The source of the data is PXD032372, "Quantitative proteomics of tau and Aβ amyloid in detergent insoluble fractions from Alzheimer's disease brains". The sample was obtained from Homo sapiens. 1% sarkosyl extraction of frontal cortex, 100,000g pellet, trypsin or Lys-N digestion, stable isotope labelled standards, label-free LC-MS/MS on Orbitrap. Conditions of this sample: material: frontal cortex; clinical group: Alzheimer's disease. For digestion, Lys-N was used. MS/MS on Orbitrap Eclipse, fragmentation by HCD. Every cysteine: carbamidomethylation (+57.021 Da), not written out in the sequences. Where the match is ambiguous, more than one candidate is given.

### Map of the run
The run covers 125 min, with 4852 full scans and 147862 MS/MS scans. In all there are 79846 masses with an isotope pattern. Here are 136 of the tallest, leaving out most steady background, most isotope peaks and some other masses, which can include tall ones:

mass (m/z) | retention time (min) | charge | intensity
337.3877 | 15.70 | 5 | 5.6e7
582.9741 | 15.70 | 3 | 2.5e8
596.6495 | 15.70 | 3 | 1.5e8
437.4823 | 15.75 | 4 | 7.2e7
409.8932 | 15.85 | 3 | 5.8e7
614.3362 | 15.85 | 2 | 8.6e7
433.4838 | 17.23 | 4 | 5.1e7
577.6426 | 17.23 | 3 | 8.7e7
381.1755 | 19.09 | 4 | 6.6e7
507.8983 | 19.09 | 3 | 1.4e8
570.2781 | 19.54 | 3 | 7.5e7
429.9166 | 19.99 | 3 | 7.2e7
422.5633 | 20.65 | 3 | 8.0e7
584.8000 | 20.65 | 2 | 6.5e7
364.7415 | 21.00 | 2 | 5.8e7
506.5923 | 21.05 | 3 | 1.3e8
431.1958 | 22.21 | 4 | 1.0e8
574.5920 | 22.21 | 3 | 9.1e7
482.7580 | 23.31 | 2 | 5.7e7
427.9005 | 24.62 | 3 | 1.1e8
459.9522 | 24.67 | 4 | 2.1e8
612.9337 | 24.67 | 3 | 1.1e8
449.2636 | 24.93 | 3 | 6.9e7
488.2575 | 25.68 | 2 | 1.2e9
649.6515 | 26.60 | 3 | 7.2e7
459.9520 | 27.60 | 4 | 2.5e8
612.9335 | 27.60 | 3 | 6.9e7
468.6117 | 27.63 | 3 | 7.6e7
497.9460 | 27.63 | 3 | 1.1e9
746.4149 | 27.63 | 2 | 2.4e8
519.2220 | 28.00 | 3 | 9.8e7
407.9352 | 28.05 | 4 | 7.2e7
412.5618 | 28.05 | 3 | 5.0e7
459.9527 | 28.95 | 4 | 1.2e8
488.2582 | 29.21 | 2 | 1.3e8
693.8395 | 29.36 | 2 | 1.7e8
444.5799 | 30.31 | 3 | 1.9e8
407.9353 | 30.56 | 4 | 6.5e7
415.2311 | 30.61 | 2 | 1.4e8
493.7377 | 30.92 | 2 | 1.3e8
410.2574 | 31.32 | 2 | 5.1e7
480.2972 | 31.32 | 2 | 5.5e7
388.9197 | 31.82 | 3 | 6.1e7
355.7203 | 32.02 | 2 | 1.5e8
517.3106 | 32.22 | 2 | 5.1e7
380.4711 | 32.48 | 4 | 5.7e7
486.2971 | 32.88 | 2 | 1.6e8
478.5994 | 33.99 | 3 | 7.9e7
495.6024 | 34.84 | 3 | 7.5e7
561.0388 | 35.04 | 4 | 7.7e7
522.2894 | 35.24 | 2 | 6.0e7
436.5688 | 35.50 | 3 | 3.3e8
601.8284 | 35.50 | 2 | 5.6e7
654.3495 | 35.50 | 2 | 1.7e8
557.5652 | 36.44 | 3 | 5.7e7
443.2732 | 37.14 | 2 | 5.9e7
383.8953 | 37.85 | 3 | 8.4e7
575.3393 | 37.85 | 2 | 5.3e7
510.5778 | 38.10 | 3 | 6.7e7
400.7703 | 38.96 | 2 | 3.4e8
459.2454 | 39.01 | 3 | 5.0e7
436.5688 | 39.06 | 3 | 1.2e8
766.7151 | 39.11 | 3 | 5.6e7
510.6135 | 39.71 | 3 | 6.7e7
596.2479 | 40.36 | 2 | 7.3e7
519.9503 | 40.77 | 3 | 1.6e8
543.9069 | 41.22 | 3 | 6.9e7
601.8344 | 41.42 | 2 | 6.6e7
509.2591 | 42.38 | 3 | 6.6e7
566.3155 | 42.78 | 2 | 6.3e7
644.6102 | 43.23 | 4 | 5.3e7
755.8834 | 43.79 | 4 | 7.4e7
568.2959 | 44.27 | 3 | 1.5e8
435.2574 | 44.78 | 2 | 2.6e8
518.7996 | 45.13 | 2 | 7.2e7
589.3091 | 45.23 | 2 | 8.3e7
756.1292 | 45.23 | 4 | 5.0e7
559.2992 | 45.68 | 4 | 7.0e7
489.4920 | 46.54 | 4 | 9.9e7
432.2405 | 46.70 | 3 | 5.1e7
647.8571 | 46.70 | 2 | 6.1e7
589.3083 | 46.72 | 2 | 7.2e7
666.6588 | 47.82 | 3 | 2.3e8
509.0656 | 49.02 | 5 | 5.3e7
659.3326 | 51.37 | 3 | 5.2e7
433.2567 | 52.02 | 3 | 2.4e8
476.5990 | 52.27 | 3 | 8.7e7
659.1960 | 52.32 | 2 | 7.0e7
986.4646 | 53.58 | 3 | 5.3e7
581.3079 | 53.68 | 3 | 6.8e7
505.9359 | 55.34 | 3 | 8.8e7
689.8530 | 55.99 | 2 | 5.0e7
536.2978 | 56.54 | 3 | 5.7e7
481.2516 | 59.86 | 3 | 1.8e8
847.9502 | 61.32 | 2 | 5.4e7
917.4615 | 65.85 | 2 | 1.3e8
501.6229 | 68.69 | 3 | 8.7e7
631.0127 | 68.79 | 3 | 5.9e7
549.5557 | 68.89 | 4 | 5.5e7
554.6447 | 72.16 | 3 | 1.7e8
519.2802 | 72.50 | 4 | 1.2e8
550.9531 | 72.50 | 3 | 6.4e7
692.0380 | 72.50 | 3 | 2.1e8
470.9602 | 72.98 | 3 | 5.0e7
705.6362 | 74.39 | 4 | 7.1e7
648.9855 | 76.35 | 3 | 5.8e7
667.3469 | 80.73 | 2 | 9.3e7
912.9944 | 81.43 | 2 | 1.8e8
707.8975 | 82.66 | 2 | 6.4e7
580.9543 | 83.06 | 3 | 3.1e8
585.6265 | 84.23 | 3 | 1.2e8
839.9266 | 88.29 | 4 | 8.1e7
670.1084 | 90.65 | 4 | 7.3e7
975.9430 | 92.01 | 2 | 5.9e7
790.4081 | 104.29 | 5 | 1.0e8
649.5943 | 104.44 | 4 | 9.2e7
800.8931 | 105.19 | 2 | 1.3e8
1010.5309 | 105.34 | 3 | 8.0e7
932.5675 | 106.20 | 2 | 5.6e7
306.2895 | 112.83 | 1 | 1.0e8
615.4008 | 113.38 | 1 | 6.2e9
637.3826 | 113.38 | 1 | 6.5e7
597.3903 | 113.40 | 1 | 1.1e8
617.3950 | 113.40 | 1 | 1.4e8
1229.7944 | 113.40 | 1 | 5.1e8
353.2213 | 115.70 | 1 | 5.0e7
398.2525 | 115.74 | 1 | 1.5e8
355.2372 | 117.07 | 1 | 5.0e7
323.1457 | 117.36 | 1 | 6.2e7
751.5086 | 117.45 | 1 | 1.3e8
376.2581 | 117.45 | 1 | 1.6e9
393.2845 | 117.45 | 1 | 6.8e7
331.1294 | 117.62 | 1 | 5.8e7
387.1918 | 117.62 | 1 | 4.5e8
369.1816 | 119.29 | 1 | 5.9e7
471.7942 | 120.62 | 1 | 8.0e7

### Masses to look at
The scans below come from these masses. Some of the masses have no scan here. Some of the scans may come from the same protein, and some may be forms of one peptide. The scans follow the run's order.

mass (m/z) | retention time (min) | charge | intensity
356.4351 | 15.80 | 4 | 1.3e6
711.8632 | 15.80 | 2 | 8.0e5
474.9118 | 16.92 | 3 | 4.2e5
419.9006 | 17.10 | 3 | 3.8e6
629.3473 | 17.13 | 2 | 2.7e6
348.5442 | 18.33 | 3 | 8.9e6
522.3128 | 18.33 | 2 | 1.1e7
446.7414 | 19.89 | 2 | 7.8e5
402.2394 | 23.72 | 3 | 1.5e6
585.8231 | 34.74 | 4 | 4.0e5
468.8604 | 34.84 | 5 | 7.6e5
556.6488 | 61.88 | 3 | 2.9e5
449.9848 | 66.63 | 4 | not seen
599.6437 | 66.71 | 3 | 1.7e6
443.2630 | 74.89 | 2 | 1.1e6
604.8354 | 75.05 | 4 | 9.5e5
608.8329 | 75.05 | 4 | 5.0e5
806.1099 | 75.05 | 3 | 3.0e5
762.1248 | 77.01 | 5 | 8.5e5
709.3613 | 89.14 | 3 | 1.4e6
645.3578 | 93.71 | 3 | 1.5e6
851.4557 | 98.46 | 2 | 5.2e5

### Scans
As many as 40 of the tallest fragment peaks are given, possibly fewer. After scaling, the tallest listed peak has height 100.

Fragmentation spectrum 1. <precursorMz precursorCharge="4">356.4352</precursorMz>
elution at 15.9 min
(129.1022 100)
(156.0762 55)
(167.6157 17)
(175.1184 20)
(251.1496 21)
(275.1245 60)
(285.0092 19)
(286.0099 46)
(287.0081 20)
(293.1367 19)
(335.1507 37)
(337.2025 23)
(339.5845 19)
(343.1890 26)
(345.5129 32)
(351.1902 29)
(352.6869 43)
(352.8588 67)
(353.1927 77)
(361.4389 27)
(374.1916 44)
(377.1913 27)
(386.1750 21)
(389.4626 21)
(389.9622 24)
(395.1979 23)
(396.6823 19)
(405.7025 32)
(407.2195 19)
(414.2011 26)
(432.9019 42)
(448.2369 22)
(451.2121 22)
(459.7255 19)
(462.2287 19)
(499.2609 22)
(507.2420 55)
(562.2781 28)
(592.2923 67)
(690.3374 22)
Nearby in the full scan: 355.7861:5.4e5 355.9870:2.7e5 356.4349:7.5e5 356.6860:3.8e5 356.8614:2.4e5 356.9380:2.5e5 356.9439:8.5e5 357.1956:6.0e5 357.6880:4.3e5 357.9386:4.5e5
Annotated peaks:
- y1+, 156.0762
- y2+, 293.1367
- b2++, 129.1022
- b6++, 395.1979
- b7++, 459.7255
- y2-H2O+, 275.1245
- y3-H2O+, 374.1916
- b7-NH3++, 451.2121
Putative peptide: KKHHEEEIVHH - very strong, 99%
Source protein: ATPase inhibitor, mitochondrial (ATP5IF1, Q9UII2)

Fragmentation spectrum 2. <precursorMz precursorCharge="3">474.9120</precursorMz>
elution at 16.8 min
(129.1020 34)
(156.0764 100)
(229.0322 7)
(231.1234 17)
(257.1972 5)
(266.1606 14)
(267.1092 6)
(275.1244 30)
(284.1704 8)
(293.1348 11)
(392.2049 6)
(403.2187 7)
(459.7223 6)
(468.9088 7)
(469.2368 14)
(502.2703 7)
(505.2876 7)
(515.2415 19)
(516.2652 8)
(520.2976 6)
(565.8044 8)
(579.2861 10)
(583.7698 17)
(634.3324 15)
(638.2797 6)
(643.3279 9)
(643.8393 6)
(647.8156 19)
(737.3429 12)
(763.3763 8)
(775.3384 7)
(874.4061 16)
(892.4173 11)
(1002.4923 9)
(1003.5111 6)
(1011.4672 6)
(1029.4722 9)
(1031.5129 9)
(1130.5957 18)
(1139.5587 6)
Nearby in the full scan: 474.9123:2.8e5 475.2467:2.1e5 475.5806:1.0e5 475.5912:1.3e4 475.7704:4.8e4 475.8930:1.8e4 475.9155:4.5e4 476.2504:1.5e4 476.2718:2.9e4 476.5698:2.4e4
Same neutral mass as scan 1, at another charge. Shared peaks include scan 1's b2++, b7++, y1+ and y2+.
Annotated peaks:
- y1+, 156.0764
- y2+, 293.1348
- y3+, 392.2049
- y4+, 505.2876
- y5+, 634.3324
- y6+, 763.3763
- y7+, 892.4173
- y8+, 1029.4722
- y8++, 515.2415
- y9++, 583.7698
- y10++, 647.8156
- b2+, 257.1972
- b2++, 129.1020
- b4++, 266.1606
- b7++, 459.7223
- b8+, 1031.5129
- b8++, 516.2652
- b9+, 1130.5957
- b9++, 565.8044
- y2-H2O+, 275.1244
- y7-H2O+, 874.4061
- y8-H2O+, 1011.4672
- b5-NH3+, 643.3279
- precursor-H2O+++, 468.9088
- precursor-NH3+++, 469.2368
- HE internal, 267.1092
- KHH internal, 403.2187
Putative peptide: KKHHEEEIVHH - very strong, 99%
Source protein: ATPase inhibitor, mitochondrial (ATP5IF1, Q9UII2)

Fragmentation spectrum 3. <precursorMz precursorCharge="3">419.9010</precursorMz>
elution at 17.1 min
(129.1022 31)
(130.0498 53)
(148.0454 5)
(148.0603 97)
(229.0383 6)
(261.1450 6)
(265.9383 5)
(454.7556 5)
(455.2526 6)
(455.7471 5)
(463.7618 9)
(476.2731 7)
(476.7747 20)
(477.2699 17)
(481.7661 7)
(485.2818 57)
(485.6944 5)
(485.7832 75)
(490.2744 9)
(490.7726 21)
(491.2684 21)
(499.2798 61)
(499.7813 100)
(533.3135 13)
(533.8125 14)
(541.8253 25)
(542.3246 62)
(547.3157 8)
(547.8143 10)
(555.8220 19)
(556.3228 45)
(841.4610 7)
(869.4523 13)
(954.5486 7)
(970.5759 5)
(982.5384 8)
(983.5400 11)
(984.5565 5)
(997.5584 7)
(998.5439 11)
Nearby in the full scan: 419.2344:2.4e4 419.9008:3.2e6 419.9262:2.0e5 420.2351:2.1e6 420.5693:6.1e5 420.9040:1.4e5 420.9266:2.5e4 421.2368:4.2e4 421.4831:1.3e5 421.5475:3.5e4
Annotated peaks:
- y1+, 148.0603
- y2+, 261.1450
- b9++, 463.7618
- b10+, 997.5584
- b10++, 499.2798
- b11++, 555.8220
- y1-H2O+, 130.0498
- b9-H2O++, 454.7556
- b9-NH3++, 455.2526
- b10-H2O++, 490.2744
Putative peptide: KGTKNRPGSALE - strong, 90%
Source protein: Cytochrome b-c1 complex subunit 1, mitochondrial (UQCRC1, P31930)

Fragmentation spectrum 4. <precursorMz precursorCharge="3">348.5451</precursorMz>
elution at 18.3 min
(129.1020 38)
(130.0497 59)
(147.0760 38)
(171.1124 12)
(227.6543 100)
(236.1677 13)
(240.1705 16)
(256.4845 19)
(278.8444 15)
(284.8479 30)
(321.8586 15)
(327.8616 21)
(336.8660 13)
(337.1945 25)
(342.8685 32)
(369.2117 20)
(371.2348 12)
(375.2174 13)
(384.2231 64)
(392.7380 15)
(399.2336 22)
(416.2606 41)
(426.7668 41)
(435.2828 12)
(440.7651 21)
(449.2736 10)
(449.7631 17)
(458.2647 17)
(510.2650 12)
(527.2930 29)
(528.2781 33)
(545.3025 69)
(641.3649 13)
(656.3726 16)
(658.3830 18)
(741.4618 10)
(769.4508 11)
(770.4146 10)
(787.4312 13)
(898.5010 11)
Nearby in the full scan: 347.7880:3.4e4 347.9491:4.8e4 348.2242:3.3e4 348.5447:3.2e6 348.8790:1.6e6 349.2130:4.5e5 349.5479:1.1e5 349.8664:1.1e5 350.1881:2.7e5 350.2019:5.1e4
Annotated peaks:
- y1+, 147.0760
- y3+, 416.2606
- y4+, 545.3025
- y5+, 658.3830
- y6+, 787.4312
- y7++, 458.2647
- b2++, 129.1020
- b6++, 392.7380
- b7++, 449.2736
- y1-NH3+, 130.0497
- y3-NH3+, 399.2336
- y4-H2O+, 527.2930
- y4-NH3+, 528.2781
- y5-NH3+, 641.3649
- y7-NH3+, 898.5010
- b2-NH3+, 240.1705
- b3-NH3+, 369.2117
- b6-NH3++, 384.2231
- b7-NH3++, 440.7651
- precursor-NH3+++, 342.8685
Putative peptide: KKEIERLQ - strong, 95%
Source protein: ATPase inhibitor, mitochondrial (ATP5IF1, Q9UII2) (or a close relative)

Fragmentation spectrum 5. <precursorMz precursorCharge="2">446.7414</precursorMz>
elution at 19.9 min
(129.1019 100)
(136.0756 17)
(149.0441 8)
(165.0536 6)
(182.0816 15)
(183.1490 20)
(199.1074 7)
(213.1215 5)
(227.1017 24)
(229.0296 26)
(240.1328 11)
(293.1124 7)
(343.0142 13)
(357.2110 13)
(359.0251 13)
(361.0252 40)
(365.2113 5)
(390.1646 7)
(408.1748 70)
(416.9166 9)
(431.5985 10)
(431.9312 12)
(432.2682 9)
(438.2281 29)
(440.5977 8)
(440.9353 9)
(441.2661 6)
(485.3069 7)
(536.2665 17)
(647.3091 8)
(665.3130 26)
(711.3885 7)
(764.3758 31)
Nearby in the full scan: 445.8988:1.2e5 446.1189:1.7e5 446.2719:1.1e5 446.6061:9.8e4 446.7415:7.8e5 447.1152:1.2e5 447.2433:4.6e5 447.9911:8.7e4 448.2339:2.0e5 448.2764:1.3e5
Annotated peaks:
- y1+, 182.0816
- y3+, 408.1748
- y4+, 536.2665
- y5+, 665.3130
- y6+, 764.3758
- b3+, 357.2110
- b4+, 485.3069
- y2-H2O+, 293.1124
- y3-H2O+, 390.1646
- y5-H2O+, 647.3091
- precursor-NH3++, 438.2281
- PE-CO internal, 199.1074
- PE internal, 227.1017
- imm Y, 136.0756
Putative peptide: KVEKPEY - very strong, 99%
Source protein: Oxaloacetate tautomerase FAHD1, mitochondrial (FAHD1, Q6P587)

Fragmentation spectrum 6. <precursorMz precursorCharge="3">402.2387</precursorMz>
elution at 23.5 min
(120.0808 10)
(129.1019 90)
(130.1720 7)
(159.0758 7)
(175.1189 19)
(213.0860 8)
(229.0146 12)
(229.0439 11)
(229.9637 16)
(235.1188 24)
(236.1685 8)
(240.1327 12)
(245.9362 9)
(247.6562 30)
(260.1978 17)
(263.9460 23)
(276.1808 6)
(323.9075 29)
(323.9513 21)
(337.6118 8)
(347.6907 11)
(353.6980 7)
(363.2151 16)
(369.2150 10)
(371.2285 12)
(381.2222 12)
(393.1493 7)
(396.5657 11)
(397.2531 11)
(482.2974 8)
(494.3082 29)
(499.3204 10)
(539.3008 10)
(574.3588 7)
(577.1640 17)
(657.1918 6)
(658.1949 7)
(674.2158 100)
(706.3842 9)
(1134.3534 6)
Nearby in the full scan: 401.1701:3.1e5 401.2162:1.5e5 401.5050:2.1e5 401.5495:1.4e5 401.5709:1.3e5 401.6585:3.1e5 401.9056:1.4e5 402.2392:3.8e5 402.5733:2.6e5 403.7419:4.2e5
Annotated peaks:
- y2+, 260.1978
- y3+, 397.2531
- y4+, 494.3082
- y4++, 247.6562
- y6+, 706.3842
- y6++, 353.6980
- b4+, 499.3204
- b2-H2O+, 240.1327
- b3-NH3+, 369.2150
- b4-NH3+, 482.2974
- b6-NH3++, 347.6907
- precursor-NH3+++, 396.5657
- EKI internal, 371.2285
Putative peptide: KEKIPDPHKL - strong, 90%
Source protein: Oxaloacetate tautomerase FAHD1, mitochondrial (FAHD1, Q6P587)

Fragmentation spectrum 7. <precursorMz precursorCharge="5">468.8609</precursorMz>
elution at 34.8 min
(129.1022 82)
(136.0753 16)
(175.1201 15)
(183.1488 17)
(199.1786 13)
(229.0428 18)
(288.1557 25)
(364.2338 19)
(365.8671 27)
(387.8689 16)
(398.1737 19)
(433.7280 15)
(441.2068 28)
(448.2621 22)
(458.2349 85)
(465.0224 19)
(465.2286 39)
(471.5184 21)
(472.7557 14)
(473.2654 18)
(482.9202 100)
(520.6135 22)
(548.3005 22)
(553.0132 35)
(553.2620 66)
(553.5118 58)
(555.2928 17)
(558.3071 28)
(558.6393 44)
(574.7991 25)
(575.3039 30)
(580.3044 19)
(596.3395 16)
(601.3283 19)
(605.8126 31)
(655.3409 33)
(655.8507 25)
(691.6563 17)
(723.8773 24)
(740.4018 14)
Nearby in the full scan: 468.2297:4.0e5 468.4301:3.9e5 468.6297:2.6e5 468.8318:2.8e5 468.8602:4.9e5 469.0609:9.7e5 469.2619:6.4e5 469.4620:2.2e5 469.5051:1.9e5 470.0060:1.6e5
Annotated peaks:
- y3+, 288.1557
- y5+, 473.2654
- y7+, 601.3283
- y10++, 433.7280
- y12++, 548.3005
- y12+++, 365.8671
- y13++, 605.8126
- y14++, 655.3409
- y15++, 723.8773
- y15+++, 482.9202
- y16+++, 520.6135
- y17+++, 558.3071
- b4+, 458.2349
- b5+, 555.2928
- b4-NH3+, 441.2068
- LIH internal, 364.2338
- y17+++ isotope, 558.6393
Putative peptide: KQSNPLLIHVDTKAGHGAGKPTA - very strong, 99%
Source protein: Prolyl endopeptidase (PREP, P48147)

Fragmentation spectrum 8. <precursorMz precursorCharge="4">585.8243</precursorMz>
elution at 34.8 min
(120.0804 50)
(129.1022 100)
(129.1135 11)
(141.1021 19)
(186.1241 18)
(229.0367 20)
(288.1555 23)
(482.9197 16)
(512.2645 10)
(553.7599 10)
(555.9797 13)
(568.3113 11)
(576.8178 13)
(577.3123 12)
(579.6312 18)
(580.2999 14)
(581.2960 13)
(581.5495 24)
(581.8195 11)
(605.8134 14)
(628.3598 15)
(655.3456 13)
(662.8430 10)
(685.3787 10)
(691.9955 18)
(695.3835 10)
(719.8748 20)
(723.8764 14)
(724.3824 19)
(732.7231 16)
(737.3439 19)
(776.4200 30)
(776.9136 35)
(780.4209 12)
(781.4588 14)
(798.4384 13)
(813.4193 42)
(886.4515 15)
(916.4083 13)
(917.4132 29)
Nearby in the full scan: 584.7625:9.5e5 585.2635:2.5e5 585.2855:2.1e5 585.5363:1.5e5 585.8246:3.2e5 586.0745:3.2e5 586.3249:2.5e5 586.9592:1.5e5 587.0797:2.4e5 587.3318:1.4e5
Same neutral mass as scan 7, in a different charge state and at about the same time. Recurring here: scan 7's y3+, y13++, y14++, y15++ and y15+++.
Annotated peaks:
- y3+, 288.1555
- y13++, 605.8134
- y14++, 655.3456
- y15++, 723.8764
- y15+++, 482.9197
- y16++, 780.4209
- y19+++, 628.3598
- y21+++, 695.3835
- b7+, 781.4588
- b2-H2O++, 120.0804
- y15++ isotope, 724.3824
Putative peptide: KQSNPLLIHVDTKAGHGAGKPTA - strong, 90%
Source protein: Prolyl endopeptidase (PREP, P48147)

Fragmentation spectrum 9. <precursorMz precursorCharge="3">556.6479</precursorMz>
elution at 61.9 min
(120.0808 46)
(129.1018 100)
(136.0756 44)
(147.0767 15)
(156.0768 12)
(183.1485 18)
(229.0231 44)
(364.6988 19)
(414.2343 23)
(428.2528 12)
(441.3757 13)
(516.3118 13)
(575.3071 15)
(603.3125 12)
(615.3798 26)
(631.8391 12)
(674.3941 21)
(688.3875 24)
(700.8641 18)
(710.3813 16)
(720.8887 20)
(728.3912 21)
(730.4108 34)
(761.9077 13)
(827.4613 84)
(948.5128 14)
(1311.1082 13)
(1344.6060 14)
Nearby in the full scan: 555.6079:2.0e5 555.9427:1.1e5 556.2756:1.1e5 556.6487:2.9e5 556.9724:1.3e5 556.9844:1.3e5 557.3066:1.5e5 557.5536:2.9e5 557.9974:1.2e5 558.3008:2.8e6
Annotated peaks:
- y4+, 516.3118
- y5+, 615.3798
- y6+, 730.4108
- y7+, 827.4613
- y7++, 414.2343
- y13++, 720.8887
- b7+, 728.3912
- b7++, 364.6988
- y14-NH3++, 761.9077
- b7-H2O+, 710.3813
Putative peptide: KVDGAKELPDVLERV - strong, 90%
Source protein: Prolyl endopeptidase (PREP, P48147)

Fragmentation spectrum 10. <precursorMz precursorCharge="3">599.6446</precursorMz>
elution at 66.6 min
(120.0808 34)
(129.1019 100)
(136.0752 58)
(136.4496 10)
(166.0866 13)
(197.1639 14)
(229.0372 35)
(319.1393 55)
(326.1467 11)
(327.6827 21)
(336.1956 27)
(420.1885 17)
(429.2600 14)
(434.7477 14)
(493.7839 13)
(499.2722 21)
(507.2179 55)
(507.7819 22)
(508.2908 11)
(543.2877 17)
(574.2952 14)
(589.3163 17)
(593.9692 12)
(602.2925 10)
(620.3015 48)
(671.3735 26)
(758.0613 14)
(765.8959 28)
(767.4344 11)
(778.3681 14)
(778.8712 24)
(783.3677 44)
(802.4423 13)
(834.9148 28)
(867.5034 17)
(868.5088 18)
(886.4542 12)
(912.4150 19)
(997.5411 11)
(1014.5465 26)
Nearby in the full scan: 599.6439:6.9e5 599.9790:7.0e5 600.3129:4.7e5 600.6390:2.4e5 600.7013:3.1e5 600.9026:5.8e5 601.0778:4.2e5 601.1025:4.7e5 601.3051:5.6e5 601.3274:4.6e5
Annotated peaks:
- y2+, 319.1393
- y3+, 420.1885
- y4+, 507.2179
- y5+, 620.3015
- y6+, 783.3677
- y7+, 912.4150
- y13++, 778.3681
- y14++, 834.9148
- b6+, 671.3735
- b6++, 336.1956
- b9+, 1014.5465
- b9++, 507.7819
- b10++, 589.3163
- y5-H2O+, 602.2925
- b6-NH3++, 327.6827
- b7-NH3+, 767.4344
- b8-H2O+, 867.5034
- b8-NH3++, 434.7477
- b9-NH3+, 997.5411
- b9-NH3++, 499.2722
- precursor-NH3+++, 593.9692
- STH internal, 326.1467
- imm Y, 136.0752
- y13++ isotope, 778.8712
- b8-H2O+ isotope, 868.5088
Putative peptide: KLSRADLTEYLSTHY - very strong, 99%
Source protein: Cytochrome b-c1 complex subunit 1, mitochondrial (UQCRC1, P31930)

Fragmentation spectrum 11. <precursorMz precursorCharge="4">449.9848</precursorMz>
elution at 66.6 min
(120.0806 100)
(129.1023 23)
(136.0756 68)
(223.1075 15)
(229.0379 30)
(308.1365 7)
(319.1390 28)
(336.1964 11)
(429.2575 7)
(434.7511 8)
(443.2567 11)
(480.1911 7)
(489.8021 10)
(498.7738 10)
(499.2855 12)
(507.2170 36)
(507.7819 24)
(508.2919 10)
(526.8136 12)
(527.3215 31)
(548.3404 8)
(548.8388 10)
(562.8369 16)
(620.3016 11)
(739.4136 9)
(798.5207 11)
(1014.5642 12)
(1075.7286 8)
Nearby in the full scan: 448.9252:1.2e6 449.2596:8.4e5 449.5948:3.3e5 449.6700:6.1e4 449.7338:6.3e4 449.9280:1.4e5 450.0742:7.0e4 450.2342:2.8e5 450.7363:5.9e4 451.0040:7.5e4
The same neutral mass as scan 10, in a different charge state and at about the same time. Shared peaks include that scan's b6++, b9+, b9++, y2+, y4+ and y5+.
Annotated peaks:
- y2+, 319.1390
- y4+, 507.2170
- y5+, 620.3016
- b6++, 336.1964
- b8++, 443.2567
- b9+, 1014.5642
- b9++, 507.7819
- b8-NH3++, 434.7511
- b9-H2O++, 498.7738
- imm Y, 136.0756
Putative peptide: KLSRADLTEYLSTHY - strong, 90%
Source protein: Cytochrome b-c1 complex subunit 1, mitochondrial (UQCRC1, P31930)

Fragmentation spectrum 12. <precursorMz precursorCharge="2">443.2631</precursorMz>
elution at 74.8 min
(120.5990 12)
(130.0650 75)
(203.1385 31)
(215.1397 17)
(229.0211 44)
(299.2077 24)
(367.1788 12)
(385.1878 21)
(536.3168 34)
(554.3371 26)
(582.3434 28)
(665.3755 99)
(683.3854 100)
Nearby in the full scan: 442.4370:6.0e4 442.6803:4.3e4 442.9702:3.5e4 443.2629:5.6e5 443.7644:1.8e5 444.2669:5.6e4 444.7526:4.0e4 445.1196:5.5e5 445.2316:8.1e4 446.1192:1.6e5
Annotated peaks:
- y2+, 203.1385
- b3+, 299.2077
- b5+, 582.3434
- b6+, 683.3854
- b6-H2O+, 665.3755
- TL internal, 215.1397
- PWT-H2O internal, 367.1788
- PWT internal, 385.1878
Putative peptide: KGLPWTLA - strong, 90%
Source protein: Oxaloacetate tautomerase FAHD1, mitochondrial (FAHD1, Q6P587)

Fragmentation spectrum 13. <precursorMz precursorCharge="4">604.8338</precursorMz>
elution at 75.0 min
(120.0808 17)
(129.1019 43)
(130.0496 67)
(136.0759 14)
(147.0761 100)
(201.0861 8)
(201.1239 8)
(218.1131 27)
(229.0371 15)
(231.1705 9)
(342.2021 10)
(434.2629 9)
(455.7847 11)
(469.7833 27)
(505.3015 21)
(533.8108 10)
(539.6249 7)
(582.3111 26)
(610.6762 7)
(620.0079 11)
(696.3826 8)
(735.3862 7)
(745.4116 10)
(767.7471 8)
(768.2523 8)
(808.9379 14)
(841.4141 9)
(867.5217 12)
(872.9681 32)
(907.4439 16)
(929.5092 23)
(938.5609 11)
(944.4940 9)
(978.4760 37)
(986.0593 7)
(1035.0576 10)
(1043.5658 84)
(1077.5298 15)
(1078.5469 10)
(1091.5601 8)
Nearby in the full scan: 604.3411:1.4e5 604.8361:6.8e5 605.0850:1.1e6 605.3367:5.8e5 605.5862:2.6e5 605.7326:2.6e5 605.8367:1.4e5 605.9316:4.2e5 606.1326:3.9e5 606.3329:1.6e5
Annotated peaks:
- y1+, 147.0761
- y2+, 218.1131
- b6++, 342.2021
- b8+, 867.5217
- b8++, 434.2629
- b9+, 938.5609
- b9++, 469.7833
- b10++, 505.3015
- b11++, 533.8108
- b16++, 808.9379
- b16+++, 539.6249
- b17++, 872.9681
- b17+++, 582.3111
- b18++, 929.5092
- b18+++, 620.0079
- b19++, 986.0593
- b20++, 1043.5658
- y1-NH3+, 130.0496
- y2-NH3+, 201.0861
- b20-NH3++, 1035.0576
Putative peptide: KAPRMVLAAAGGVEHQQLLDLAQ - very strong, 99%
Source protein: Cytochrome b-c1 complex subunit 1, mitochondrial (UQCRC1, P31930)

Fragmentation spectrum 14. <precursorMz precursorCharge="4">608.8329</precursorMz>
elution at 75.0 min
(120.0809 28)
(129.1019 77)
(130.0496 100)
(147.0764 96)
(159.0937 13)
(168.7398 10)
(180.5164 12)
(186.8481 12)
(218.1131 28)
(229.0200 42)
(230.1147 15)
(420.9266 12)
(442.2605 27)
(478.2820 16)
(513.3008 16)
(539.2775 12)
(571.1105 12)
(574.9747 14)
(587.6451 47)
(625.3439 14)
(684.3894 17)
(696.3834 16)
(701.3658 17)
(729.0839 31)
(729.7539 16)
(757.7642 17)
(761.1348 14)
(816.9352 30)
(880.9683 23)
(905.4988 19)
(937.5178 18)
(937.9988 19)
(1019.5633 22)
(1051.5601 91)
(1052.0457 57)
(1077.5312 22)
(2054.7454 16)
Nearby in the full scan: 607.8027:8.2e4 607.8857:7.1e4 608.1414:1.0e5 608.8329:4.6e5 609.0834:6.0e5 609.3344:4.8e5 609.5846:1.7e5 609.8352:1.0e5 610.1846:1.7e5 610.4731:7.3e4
Compared with scan 13, the neutral mass is about 16.00 Da heavier. Recurring here: that scan's y1+ and y2+. Shifted by that mass, divided by the ion's charge: that scan's b8++ to 442.2605, b10++ to 513.3008, b16++ to 816.9352, b17++ to 880.9683, b17+++ to 587.6451.
Annotated peaks:
- y1+, 147.0764
- y2+, 218.1131
- b8++, 442.2605
- b10++, 513.3008
- b14++, 684.3894
- b16++, 816.9352
- b17++, 880.9683
- b17+++, 587.6451
- b18++, 937.5178
- b18+++, 625.3439
- b20++, 1051.5601
- b20+++, 701.3658
- y1-NH3+, 130.0496
Putative peptide: KAPRM[Oxidation]VLAAAGGVEHQQLLDLAQ - strong, 90%
Source protein: Cytochrome b-c1 complex subunit 1, mitochondrial (UQCRC1, P31930)

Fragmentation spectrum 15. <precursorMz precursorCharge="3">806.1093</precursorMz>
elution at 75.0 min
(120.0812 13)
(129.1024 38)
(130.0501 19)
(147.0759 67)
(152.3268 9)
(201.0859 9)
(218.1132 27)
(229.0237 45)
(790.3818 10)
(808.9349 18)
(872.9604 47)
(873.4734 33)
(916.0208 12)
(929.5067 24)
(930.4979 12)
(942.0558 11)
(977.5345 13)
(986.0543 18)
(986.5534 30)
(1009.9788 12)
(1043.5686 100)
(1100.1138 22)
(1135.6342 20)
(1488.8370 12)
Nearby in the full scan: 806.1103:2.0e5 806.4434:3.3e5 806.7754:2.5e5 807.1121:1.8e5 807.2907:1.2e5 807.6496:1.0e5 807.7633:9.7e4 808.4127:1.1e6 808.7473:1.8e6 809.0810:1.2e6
Same neutral mass as scan 13, in a different charge state and at about the same time. The peaks in common include scan 13's b16++, b17++, b18++, b19++, b20++, y1+ and y2+.
Annotated peaks:
- y1+, 147.0759
- y2+, 218.1132
- b15+, 1488.8370
- b16++, 808.9349
- b17++, 872.9604
- b18++, 929.5067
- b19++, 986.0543
- b20++, 1043.5686
- b21++, 1100.1138
- b22++, 1135.6342
- y1-NH3+, 130.0501
- y2-NH3+, 201.0859
- b19-NH3++, 977.5345
- b19++ isotope, 986.5534
Putative peptide: KAPRMVLAAAGGVEHQQLLDLAQ - strong, 90%
Source protein: Cytochrome b-c1 complex subunit 1, mitochondrial (UQCRC1, P31930)

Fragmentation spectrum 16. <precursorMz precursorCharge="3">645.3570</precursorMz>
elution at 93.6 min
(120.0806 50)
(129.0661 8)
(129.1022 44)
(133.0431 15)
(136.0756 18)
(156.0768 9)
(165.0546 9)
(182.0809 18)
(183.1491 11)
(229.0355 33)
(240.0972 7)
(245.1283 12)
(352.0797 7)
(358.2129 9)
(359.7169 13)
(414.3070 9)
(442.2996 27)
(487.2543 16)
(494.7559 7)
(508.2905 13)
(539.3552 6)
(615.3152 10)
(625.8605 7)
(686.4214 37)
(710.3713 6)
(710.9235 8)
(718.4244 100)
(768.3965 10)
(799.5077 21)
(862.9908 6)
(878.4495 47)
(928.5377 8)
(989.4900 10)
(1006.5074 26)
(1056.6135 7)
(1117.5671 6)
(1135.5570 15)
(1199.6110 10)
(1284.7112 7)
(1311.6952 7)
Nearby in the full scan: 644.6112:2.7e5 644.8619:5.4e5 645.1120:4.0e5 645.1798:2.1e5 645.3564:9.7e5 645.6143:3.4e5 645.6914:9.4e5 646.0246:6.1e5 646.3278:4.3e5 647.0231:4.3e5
Annotated peaks:
- y1+, 182.0809
- y4+, 508.2905
- y6+, 718.4244
- y6++, 359.7169
- y7+, 878.4495
- y8+, 1006.5074
- y9+, 1135.5570
- b4+, 442.2996
- b5+, 539.3552
- b6+, 686.4214
- b7+, 799.5077
- b8+, 928.5377
- b9+, 1056.6135
- y8-NH3+, 989.4900
- y9-H2O+, 1117.5671
- b10-NH3+, 1199.6110
- a4+, 414.3070
- PF internal, 245.1283
- PFL internal, 358.2129
- PFLE internal, 487.2543
- PFLEQ internal, 615.3152
- imm F, 120.0806
- imm C(cam), 133.0431
- imm Y, 136.0756
Putative peptide: KITVPFLEQCPIRGLY - very strong, 99%
Source protein: Prolyl endopeptidase (PREP, P48147)

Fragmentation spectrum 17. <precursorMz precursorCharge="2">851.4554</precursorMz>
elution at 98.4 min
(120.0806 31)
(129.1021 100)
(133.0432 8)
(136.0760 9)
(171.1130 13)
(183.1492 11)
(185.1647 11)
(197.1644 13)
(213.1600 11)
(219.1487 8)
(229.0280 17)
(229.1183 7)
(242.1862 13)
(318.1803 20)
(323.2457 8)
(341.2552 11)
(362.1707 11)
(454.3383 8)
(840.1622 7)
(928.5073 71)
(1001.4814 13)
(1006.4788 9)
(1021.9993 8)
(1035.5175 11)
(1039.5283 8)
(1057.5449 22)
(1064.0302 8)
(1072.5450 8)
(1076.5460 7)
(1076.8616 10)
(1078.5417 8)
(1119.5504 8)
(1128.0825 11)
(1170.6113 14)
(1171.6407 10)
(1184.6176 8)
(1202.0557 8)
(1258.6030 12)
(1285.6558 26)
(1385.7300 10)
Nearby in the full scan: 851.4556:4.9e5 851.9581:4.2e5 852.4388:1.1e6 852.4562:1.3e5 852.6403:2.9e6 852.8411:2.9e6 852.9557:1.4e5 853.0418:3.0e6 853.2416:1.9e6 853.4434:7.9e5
Annotated peaks: no assignments
Putative peptide: unidentified

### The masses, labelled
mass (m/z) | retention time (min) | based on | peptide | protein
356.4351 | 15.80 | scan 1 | KKHHEEEIVHH | ATP5IF1
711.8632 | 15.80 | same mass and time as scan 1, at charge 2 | KKHHEEEIVHH | ATP5IF1
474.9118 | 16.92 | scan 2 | KKHHEEEIVHH | ATP5IF1
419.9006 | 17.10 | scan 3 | KGTKNRPGSALE | UQCRC1
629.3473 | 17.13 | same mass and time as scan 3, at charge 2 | KGTKNRPGSALE | UQCRC1
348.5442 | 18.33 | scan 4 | KKEIERLQ | ATP5IF1 (or a close relative)
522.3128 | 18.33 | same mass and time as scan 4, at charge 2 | KKEIERLQ | ATP5IF1 (or a close relative)
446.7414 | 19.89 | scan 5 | KVEKPEY | FAHD1
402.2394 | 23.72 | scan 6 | KEKIPDPHKL | FAHD1
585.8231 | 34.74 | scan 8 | KQSNPLLIHVDTKAGHGAGKPTA | PREP
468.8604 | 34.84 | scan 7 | KQSNPLLIHVDTKAGHGAGKPTA | PREP
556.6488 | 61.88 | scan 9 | KVDGAKELPDVLERV | PREP
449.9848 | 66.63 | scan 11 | KLSRADLTEYLSTHY | UQCRC1
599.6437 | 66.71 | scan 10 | KLSRADLTEYLSTHY | UQCRC1
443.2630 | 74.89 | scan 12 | KGLPWTLA | FAHD1
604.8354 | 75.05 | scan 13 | KAPRMVLAAAGGVEHQQLLDLAQ | UQCRC1
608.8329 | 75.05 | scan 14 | KAPRM[Oxidation]VLAAAGGVEHQQLLDLAQ | UQCRC1
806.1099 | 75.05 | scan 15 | KAPRMVLAAAGGVEHQQLLDLAQ | UQCRC1
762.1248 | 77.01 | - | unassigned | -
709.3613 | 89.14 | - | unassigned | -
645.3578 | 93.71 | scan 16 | KITVPFLEQCPIRGLY | PREP
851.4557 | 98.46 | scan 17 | unassigned | -

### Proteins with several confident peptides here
- Scans 1, 2 and 4: 2 peptides of ATPase inhibitor, mitochondrial (ATP5IF1, Q9UII2). These scans cover residues 71-89 of its 106 residues. 1 of the peptides could also come from a close relative.
- Scans 3, 10, 11, 13, 14 and 15: 3 peptides of Cytochrome b-c1 complex subunit 1, mitochondrial (UQCRC1, P31930). These scans cover residues 99-110 and 210-247 of its 480 residues.
- Scans 5, 6 and 12: 3 peptides of Oxaloacetate tautomerase FAHD1, mitochondrial (FAHD1, Q6P587). These scans cover residues 112-119, 134-143 and 215-221 of its 221 residues.
- Scans 7, 8, 9 and 16: 3 peptides of Prolyl endopeptidase (PREP, P48147). These scans cover residues 48-63, 157-171 and 665-687 of its 710 residues.